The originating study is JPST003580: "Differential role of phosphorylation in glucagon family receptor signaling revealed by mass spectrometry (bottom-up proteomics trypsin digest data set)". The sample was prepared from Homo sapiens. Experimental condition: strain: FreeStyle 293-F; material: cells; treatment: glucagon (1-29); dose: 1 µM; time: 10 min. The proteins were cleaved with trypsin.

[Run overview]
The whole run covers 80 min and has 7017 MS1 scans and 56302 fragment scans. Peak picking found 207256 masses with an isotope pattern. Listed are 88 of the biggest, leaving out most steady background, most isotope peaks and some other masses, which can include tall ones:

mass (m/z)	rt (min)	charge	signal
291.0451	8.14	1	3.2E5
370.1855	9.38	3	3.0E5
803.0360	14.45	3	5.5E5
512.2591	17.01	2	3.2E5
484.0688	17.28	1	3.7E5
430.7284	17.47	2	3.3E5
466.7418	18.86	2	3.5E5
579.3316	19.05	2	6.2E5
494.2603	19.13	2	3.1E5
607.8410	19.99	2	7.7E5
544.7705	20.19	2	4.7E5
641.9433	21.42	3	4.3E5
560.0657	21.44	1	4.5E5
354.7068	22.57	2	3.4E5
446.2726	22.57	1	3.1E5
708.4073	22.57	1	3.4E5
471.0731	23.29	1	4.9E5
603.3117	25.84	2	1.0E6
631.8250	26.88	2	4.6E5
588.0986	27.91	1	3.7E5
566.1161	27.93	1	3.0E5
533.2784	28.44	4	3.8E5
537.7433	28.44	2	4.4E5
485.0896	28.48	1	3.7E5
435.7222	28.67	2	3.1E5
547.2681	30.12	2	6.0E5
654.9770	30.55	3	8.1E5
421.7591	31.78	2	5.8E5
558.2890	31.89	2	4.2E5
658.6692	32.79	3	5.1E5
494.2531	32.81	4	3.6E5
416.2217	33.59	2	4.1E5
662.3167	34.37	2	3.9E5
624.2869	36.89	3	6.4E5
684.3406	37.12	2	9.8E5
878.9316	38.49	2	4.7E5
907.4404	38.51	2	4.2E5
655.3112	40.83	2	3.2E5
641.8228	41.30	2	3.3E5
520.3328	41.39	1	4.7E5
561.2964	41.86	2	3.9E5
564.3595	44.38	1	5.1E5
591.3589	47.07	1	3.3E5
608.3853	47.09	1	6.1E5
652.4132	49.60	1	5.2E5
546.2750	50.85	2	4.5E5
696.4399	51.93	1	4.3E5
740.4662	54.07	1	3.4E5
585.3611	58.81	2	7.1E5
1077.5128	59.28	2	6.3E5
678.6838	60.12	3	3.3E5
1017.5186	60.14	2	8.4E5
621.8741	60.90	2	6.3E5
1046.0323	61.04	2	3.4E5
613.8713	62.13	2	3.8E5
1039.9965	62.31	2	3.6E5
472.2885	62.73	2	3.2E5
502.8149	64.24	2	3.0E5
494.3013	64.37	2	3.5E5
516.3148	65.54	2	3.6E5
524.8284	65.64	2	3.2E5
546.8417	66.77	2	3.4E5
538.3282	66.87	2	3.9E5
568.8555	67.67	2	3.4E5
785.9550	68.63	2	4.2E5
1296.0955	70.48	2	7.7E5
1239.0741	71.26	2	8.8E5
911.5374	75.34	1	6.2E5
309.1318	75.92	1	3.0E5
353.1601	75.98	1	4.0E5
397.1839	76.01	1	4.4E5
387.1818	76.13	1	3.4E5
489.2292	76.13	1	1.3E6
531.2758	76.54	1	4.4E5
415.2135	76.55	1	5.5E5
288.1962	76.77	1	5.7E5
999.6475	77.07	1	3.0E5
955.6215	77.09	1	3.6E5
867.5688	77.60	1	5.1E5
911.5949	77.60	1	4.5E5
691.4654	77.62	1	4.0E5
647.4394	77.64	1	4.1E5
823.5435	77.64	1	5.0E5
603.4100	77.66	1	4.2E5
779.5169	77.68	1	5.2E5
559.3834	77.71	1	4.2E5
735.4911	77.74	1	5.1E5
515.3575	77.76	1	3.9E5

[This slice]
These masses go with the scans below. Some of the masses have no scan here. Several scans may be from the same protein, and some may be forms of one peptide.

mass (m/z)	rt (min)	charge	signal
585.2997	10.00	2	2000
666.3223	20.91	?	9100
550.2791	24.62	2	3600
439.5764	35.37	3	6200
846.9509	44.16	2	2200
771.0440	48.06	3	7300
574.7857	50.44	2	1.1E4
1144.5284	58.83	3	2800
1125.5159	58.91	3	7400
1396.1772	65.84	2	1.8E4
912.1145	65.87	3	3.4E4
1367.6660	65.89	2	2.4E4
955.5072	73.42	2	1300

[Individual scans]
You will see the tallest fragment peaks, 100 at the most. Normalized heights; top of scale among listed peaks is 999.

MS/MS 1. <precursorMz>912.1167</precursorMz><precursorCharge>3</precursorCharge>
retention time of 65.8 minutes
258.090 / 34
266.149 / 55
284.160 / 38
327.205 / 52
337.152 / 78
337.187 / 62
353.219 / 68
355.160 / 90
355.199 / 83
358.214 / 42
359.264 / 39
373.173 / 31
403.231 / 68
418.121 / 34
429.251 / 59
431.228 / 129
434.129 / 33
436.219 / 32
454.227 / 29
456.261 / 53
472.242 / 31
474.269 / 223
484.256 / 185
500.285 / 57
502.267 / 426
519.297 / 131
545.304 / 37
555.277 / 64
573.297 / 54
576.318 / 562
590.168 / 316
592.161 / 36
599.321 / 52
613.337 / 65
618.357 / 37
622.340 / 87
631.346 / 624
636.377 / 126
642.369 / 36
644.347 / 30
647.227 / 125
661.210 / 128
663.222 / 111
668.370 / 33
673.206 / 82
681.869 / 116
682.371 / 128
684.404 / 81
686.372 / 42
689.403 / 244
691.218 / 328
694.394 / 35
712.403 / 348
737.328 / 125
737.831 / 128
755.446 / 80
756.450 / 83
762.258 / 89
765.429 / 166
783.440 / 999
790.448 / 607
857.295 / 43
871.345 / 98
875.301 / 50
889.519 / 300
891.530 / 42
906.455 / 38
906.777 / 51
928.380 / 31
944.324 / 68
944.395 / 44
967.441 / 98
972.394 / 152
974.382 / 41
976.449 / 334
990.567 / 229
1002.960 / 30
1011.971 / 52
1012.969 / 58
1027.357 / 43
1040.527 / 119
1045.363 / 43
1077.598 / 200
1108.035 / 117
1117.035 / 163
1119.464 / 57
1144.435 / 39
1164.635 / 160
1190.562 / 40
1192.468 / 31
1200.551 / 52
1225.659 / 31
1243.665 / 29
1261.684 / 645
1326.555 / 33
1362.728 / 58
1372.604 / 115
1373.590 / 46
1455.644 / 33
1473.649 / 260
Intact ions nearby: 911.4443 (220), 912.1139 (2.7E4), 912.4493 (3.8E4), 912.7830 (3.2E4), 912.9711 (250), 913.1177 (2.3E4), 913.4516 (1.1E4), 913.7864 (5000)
Top candidate: APSVFPLAPC(cam)C(cam)GDTPSSTVTLGC(cam)LVK
Certainty: confident
Interpreted peaks: 359.264 is y3, 519.297 is y4, 576.318 is y5, 689.403 is y6, 790.448 is y7, 889.519 is y8, 990.567 is y9, 1077.598 is y10, 1164.635 is y11, 1261.684 is y12, 631.346 is y12^2, 1362.728 is y13, 681.869 is y13^2, 976.449 is y18^2, 1011.971 is y19^2, 1117.035 is y21^2, 1190.562 is y22^2, 355.199 is b4, 502.267 is b5, 599.321 is b6, 712.403 is b7, 783.440 is b8, 1040.527 is b10, 1200.551 is b11, 1372.604 is b13, 1473.649 is b14, 1243.665 is y12-18, 622.340 is y12-18^2, 967.441 is y18-18^2, 1002.960 is y19-18^2, 1108.035 is y21-18^2, 337.187 is b4-18, 484.256 is b5-18, 694.394 is b7-18, 765.429 is b8-18, 1455.644 is b14-18, 327.205 is a4, 474.269 is a5, 684.404 is a7, 755.446 is a8, 258.090 is internal-PC(cam), 266.149 is internal-PSV-18, 284.160 is internal-PSV, 358.214 is internal-FPL, 373.173 is internal-TPSS, 418.121 is internal-PC(cam)C(cam), 429.251 is internal-FPLA, 431.228 is internal-PSVF, 472.242 is internal-PSSTV, 590.168 is internal-PC(cam)C(cam)GD, 691.218 is internal-PC(cam)C(cam)GDT, 682.371 is y13^2 isotope

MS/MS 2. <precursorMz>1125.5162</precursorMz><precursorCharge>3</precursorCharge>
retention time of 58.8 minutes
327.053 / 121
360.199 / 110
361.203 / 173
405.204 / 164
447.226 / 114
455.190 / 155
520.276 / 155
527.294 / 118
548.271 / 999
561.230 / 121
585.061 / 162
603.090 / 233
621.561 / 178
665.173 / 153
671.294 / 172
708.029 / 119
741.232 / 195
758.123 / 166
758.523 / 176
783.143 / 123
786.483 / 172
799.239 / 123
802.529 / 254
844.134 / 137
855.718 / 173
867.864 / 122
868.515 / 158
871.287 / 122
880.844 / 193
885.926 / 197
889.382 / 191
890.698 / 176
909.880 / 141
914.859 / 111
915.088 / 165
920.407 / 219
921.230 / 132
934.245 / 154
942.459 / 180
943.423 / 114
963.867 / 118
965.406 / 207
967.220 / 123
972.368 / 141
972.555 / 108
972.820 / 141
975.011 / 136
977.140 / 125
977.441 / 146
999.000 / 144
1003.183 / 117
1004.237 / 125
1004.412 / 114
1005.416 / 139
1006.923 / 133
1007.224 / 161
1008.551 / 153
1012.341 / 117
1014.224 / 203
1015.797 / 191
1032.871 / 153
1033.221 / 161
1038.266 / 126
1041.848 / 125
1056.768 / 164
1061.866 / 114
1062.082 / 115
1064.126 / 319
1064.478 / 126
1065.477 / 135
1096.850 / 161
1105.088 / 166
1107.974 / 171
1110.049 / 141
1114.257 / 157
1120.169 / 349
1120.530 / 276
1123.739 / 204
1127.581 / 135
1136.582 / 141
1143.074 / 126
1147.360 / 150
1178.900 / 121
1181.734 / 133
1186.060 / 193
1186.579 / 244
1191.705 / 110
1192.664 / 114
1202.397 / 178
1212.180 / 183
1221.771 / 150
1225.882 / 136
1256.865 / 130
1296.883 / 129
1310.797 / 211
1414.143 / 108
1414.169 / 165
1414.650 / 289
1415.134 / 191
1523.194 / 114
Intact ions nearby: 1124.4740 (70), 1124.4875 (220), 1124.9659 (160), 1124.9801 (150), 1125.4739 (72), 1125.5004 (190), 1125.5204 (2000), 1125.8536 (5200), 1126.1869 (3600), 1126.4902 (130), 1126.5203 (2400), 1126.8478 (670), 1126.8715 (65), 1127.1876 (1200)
Top candidate: AIFDTPDEDPNYNPLPEERPGGFAWGEGQR
Certainty: fairly confident
Interpreted peaks: 360.199 is y3, 1064.478 is y10, 999.000 is y18^2, 1186.060 is y21^2, 1414.143 is y25^2, 447.226 is b4, 548.271 is b5, 889.382 is b8, 1004.412 is b9, 1415.134 is b25^2, 520.276 is a5, 1005.416 is b9 isotope, 1065.477 is y10 isotope, 1414.650 is y25^2 isotope

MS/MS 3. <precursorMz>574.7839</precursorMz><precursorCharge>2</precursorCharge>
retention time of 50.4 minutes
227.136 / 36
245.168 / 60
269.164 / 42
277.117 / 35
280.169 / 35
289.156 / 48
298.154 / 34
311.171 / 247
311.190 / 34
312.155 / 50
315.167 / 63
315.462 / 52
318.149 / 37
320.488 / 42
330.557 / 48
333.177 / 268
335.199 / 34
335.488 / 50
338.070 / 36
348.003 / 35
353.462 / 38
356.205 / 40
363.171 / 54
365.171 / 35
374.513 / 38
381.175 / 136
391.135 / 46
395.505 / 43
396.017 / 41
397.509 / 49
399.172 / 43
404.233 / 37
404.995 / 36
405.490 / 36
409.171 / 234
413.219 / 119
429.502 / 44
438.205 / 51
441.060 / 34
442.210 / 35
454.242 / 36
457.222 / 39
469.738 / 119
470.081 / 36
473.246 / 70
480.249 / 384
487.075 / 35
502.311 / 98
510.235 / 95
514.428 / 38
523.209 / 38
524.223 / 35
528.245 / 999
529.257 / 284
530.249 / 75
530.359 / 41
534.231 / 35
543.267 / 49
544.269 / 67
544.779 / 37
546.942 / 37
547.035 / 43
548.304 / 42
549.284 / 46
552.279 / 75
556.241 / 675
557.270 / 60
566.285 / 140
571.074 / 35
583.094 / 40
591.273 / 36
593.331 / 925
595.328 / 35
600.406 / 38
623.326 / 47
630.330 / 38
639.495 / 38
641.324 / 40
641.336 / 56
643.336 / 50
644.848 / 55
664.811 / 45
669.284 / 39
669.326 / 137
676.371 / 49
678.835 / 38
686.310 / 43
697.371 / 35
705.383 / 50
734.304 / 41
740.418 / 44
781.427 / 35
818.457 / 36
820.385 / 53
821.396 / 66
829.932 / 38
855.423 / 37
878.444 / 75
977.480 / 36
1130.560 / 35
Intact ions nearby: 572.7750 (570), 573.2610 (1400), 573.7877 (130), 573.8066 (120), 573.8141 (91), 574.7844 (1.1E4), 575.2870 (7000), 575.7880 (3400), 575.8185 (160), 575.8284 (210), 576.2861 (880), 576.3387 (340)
Top candidate: none found

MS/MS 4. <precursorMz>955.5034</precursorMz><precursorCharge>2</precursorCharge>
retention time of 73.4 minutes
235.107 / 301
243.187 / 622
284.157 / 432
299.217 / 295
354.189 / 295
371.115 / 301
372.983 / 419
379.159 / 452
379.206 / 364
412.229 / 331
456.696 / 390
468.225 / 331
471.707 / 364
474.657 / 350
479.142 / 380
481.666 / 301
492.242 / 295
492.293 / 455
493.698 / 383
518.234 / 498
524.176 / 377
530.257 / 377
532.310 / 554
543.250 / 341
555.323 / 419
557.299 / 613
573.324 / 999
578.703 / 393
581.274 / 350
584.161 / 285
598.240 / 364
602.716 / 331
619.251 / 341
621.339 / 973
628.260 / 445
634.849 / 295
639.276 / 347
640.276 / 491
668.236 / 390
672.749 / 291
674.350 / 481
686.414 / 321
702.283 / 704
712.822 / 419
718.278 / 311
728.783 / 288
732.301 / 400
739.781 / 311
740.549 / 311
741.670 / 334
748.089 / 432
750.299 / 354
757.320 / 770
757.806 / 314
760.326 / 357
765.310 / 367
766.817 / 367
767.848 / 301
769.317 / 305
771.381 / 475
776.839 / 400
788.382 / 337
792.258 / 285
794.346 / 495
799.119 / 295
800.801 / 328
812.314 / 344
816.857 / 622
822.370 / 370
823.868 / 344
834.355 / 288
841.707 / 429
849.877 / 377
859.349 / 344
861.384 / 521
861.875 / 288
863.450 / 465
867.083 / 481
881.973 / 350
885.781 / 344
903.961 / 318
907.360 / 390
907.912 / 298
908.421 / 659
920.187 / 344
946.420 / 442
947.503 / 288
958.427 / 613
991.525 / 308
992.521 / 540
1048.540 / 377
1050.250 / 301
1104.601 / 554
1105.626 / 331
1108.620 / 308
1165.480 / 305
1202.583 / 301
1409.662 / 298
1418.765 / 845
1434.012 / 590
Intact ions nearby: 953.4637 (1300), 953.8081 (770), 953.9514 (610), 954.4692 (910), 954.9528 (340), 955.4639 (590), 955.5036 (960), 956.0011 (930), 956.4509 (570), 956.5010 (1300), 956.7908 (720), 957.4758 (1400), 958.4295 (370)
Top candidate: SGSFINSLLQLEELGFR
Certainty: fairly confident
Interpreted peaks: 379.206 is y3, 492.293 is y4, 621.339 is y5, 863.450 is y7, 991.525 is y8, 1104.601 is y9, 1418.765 is y12, 379.159 is b4, 492.242 is b5, 788.382 is b8-18

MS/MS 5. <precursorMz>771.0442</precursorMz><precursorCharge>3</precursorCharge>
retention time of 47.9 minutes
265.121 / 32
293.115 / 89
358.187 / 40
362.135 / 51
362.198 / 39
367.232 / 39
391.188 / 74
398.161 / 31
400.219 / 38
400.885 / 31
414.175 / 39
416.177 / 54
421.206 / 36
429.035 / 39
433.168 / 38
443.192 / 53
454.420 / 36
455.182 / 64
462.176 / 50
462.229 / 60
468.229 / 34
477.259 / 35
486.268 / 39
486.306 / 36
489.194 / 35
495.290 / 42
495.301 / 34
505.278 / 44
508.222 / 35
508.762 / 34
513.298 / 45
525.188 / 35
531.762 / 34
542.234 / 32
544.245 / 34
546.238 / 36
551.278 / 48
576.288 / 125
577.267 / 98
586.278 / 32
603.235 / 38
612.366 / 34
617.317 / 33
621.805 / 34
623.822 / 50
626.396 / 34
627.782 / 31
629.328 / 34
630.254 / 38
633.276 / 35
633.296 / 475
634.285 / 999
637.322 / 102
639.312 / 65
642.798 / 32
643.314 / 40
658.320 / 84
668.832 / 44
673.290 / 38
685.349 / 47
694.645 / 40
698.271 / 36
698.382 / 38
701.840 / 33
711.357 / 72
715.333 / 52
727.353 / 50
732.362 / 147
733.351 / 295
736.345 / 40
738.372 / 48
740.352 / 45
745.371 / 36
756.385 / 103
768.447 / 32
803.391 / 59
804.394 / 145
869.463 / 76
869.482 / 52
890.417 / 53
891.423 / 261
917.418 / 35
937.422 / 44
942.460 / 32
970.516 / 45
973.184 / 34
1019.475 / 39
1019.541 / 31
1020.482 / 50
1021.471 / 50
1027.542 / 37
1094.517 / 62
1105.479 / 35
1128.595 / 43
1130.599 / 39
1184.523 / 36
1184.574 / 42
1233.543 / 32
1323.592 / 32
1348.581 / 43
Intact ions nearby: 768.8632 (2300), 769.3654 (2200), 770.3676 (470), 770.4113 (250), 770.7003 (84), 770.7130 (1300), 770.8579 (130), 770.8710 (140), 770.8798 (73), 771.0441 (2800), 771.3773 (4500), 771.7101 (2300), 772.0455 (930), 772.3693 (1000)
Top candidate: not identified

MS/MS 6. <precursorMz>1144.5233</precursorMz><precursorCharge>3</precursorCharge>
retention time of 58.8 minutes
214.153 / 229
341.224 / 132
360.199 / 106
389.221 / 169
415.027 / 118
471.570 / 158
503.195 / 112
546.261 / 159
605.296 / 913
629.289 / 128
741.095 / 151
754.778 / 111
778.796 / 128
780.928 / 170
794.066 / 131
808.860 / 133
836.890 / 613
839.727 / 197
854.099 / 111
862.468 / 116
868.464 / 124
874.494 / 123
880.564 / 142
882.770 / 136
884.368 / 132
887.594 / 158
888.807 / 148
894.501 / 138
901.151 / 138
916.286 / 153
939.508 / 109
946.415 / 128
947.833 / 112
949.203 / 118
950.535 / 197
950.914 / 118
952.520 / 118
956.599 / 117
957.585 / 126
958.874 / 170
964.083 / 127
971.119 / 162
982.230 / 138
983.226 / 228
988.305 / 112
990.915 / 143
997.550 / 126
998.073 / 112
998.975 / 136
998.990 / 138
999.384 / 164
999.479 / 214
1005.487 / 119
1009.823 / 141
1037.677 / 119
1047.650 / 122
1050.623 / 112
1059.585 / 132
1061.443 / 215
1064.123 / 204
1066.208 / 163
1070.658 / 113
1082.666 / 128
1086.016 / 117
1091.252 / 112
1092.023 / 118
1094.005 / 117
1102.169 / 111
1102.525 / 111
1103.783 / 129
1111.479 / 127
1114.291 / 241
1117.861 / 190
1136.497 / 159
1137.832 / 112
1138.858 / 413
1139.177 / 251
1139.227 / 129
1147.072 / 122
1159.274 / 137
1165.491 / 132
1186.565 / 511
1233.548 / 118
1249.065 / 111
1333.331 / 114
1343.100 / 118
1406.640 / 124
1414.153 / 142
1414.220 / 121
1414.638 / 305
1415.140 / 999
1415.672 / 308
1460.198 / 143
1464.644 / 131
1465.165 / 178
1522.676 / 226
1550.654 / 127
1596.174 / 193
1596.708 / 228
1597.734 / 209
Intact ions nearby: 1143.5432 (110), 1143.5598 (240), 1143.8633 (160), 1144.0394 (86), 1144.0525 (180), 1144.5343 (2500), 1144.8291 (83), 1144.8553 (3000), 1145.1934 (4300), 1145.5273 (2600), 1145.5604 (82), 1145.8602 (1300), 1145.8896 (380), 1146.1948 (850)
Top candidate: (cam)-AIFDTPDEDPNYNPLPEERPGGFAWGEGQR
Certainty: doubtful
Interpreted peaks: 360.199 is y3, 546.261 is y5, 836.890 is y15^2, 998.990 is y18^2, 1414.153 is y25^2, 1464.644 is y26^2, 389.221 is b3, 605.296 is b5, 946.415 is b8, 1061.443 is b9, 214.153 is a2, 1138.858 is precursor-17^3

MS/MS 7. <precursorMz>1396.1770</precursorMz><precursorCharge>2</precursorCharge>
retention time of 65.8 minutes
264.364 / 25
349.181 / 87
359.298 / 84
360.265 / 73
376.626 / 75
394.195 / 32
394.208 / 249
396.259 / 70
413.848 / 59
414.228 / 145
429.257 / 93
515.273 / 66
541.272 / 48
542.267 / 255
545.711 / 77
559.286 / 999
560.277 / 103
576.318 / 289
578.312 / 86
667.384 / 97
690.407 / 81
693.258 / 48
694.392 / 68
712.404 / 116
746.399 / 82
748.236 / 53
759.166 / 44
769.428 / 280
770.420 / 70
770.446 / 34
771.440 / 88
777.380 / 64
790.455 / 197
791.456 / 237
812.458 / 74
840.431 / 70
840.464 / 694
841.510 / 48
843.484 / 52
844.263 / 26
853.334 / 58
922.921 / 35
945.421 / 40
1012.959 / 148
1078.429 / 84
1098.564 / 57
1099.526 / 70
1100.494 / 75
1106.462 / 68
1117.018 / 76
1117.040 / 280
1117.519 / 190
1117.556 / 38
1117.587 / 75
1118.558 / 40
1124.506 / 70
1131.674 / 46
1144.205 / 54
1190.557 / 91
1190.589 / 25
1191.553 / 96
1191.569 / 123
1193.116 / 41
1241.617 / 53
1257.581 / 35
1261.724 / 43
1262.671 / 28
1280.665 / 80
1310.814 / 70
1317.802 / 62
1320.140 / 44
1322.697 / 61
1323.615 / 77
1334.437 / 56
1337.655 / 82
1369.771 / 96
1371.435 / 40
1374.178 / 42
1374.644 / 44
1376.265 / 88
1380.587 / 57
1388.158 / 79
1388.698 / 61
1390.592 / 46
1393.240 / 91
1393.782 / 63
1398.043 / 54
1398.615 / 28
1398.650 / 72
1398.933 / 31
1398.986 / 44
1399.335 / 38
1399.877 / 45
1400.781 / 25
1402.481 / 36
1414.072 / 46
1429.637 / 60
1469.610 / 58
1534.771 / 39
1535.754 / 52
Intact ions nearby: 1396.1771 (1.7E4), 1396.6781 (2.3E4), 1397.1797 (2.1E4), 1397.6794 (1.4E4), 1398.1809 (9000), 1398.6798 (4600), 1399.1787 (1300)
Top candidate: (cam)-APSVFPLAPC(cam)C(cam)GDTPSSTVTLGC(cam)LVK
Certainty: tentative
Interpreted peaks: 576.318 is y5, 790.455 is y7, 1534.771 is y15, 1117.040 is y21^2, 1190.557 is y22^2, 559.286 is b5, 769.428 is b7, 840.464 is b8, 1257.581 is b11, 1429.637 is b13, 1323.615 is y25-17^2, 394.208 is b4-18, 541.272 is b5-18

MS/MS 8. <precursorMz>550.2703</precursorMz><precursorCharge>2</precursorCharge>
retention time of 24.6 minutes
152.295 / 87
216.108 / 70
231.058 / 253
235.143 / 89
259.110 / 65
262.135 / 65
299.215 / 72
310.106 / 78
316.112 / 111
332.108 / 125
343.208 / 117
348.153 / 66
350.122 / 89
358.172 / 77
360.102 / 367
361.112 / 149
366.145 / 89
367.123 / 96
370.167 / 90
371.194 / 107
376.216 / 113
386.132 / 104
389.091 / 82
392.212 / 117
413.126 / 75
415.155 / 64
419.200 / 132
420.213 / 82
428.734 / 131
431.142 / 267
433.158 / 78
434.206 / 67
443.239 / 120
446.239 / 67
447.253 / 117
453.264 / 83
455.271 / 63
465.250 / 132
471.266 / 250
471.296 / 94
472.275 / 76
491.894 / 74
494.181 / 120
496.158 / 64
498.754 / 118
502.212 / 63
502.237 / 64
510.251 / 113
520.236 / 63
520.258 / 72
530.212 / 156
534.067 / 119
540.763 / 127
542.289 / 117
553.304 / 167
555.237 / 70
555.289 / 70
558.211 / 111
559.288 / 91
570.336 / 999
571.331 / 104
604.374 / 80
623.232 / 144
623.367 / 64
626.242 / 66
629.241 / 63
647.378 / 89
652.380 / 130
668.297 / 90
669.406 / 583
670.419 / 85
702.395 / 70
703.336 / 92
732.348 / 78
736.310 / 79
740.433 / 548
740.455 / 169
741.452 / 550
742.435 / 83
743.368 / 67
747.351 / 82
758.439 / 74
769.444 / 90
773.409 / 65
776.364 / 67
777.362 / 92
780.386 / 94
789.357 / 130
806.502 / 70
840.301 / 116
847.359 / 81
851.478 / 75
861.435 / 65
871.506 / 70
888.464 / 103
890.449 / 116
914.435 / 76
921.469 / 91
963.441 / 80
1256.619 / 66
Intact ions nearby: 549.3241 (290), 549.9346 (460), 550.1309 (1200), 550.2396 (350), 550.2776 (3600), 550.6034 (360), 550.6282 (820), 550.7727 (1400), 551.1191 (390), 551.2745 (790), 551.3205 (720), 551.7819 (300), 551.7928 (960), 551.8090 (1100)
Top candidate: DDEAVVQAPR
Certainty: confident
Interpreted peaks: 343.208 is y3, 471.266 is y4, 570.336 is y5, 669.406 is y6, 740.433 is y7, 231.058 is b2, 360.102 is b3, 431.142 is b4, 530.212 is b5, 553.304 is y5-17, 652.380 is y6-17, 851.478 is y8-18, 413.126 is b4-18, 332.108 is a3, 502.212 is a5, 316.112 is internal-DEA

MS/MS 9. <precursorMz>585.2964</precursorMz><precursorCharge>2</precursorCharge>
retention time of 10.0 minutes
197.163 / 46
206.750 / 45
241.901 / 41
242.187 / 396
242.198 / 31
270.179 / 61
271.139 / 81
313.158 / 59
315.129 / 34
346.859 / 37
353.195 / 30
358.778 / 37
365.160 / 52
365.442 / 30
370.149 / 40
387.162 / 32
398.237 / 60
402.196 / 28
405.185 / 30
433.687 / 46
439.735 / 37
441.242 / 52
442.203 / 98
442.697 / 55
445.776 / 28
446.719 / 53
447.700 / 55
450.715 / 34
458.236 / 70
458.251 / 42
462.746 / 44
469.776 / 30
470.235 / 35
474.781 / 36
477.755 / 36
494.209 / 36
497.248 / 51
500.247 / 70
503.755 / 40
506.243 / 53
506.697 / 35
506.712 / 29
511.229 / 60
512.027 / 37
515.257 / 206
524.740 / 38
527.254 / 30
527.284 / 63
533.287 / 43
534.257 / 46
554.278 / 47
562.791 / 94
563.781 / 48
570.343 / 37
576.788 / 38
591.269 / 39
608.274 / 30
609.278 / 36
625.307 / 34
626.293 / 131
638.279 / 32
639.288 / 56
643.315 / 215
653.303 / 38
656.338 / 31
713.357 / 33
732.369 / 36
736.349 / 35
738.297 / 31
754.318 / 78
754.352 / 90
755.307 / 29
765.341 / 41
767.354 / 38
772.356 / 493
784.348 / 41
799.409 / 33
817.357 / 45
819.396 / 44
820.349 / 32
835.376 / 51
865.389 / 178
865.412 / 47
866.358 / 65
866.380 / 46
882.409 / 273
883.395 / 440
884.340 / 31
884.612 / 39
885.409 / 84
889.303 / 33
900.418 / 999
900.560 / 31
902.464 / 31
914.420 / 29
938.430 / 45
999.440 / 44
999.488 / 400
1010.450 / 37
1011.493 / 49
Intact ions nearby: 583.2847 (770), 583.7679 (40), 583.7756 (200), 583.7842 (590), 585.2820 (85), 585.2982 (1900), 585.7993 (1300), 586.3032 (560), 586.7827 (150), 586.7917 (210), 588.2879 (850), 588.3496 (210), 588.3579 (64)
Top candidate: (cam)-LVQEQGSHSK
Certainty: fairly confident
Interpreted peaks: 458.236 is y4, 515.257 is y5, 643.315 is y6, 772.356 is y7, 900.418 is y8, 450.715 is y8^2, 999.488 is y9, 500.247 is y9^2, 270.179 is b2, 398.237 is b3, 527.284 is b4, 353.195 is y3-18, 497.248 is y5-18, 625.307 is y6-18, 626.293 is y6-17, 313.158 is y6-18^2, 754.352 is y7-18, 882.409 is y8-18, 883.395 is y8-17, 442.203 is y8-17^2, 242.187 is a2, 576.788 is precursor-17^2, 315.129 is internal-EQG

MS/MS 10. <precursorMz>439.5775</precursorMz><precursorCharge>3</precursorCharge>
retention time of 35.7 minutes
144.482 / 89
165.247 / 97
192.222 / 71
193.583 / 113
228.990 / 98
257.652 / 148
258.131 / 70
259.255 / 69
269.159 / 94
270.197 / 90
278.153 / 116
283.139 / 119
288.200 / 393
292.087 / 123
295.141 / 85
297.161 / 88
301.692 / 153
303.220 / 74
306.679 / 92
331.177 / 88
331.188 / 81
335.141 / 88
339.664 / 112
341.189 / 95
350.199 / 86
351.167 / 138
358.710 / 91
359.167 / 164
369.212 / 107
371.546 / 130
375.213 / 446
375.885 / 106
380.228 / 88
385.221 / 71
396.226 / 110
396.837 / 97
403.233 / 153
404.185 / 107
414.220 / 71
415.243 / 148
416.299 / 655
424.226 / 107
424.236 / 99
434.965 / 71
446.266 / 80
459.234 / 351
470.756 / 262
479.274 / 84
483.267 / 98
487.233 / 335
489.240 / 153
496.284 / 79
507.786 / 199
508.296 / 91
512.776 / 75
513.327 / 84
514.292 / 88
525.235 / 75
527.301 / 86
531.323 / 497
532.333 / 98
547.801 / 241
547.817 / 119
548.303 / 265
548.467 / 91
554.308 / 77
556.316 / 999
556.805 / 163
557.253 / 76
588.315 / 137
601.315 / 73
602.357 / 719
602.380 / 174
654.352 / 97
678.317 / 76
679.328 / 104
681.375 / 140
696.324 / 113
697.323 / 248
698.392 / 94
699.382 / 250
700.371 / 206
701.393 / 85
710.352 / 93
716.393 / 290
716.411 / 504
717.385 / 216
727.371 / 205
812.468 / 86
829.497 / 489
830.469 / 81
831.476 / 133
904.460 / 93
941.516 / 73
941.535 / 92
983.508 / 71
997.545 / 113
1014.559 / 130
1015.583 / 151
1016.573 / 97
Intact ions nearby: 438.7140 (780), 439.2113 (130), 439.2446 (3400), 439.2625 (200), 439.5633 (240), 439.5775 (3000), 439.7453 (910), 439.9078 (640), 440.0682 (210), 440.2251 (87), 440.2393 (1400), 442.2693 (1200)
Top candidate: unknown

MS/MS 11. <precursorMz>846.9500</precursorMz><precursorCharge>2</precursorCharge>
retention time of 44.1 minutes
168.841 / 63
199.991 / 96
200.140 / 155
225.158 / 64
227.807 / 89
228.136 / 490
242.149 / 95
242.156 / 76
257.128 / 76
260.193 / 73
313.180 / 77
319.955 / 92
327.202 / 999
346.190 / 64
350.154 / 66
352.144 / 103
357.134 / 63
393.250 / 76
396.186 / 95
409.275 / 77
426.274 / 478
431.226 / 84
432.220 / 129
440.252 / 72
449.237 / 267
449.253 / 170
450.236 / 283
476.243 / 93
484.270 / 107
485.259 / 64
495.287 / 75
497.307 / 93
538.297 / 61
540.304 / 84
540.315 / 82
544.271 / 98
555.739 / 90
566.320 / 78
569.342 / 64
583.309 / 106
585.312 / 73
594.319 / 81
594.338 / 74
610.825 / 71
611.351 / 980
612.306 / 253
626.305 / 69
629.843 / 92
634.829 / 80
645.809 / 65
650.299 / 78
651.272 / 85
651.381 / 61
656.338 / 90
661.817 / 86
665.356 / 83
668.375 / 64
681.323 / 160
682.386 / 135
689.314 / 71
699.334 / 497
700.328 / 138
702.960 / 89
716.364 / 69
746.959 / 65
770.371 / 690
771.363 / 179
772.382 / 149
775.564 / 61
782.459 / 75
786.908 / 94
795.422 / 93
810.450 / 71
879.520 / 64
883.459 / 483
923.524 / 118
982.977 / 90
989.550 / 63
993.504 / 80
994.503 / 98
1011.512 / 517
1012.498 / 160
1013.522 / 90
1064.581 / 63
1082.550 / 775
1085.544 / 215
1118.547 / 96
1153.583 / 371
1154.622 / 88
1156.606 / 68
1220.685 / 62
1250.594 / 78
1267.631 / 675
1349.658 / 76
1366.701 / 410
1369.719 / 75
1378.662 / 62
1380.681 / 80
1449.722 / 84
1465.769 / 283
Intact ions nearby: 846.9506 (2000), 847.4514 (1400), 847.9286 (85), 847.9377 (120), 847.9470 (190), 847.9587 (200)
Top candidate: (cam)-AVVVNAAQLASYSQSK
Certainty: leaning
Interpreted peaks: 449.237 is y4, 612.306 is y5, 699.334 is y6, 770.371 is y7, 883.459 is y8, 1011.512 is y9, 1082.550 is y10, 1153.583 is y11, 1267.631 is y12, 1366.701 is y13, 1465.769 is y14, 228.136 is b2, 327.202 is b3, 426.274 is b4, 540.315 is b5, 611.351 is b6, 682.386 is b7, 810.450 is b8, 923.524 is b9, 431.226 is y4-18, 681.323 is y6-18, 993.504 is y9-18, 1250.594 is y12-17, 1349.658 is y13-17, 594.319 is b6-17, 665.356 is b7-17, 1064.581 is b11-17, 200.140 is a2, 782.459 is a8, 242.149 is internal-QL, 994.503 is y9-18 isotope

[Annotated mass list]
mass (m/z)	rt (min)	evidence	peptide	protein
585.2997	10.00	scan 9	(cam)-LVQEQGSHSK	MYH10
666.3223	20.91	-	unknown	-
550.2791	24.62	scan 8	DDEAVVQAPR	NUP214
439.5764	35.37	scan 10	unknown	-
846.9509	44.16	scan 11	(cam)-AVVVNAAQLASYSQSK (uncertain)	SLC25A11, if the peptide is right
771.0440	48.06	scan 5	unknown	-
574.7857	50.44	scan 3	unknown	-
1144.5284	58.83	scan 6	(cam)-AIFDTPDEDPNYNPLPEERPGGFAWGEGQR (only a guess)	DERL2, if the peptide is right
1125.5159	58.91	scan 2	AIFDTPDEDPNYNPLPEERPGGFAWGEGQR	DERL2
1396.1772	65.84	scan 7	(cam)-APSVFPLAPC(cam)C(cam)GDTPSSTVTLGC(cam)LVK (only a guess)	-
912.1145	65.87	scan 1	APSVFPLAPC(cam)C(cam)GDTPSSTVTLGC(cam)LVK	-
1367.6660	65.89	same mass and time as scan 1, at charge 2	APSVFPLAPC(cam)C(cam)GDTPSSTVTLGC(cam)LVK	-
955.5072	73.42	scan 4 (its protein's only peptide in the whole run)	SGSFINSLLQLEELGFR	RIF1 (rests on one peptide)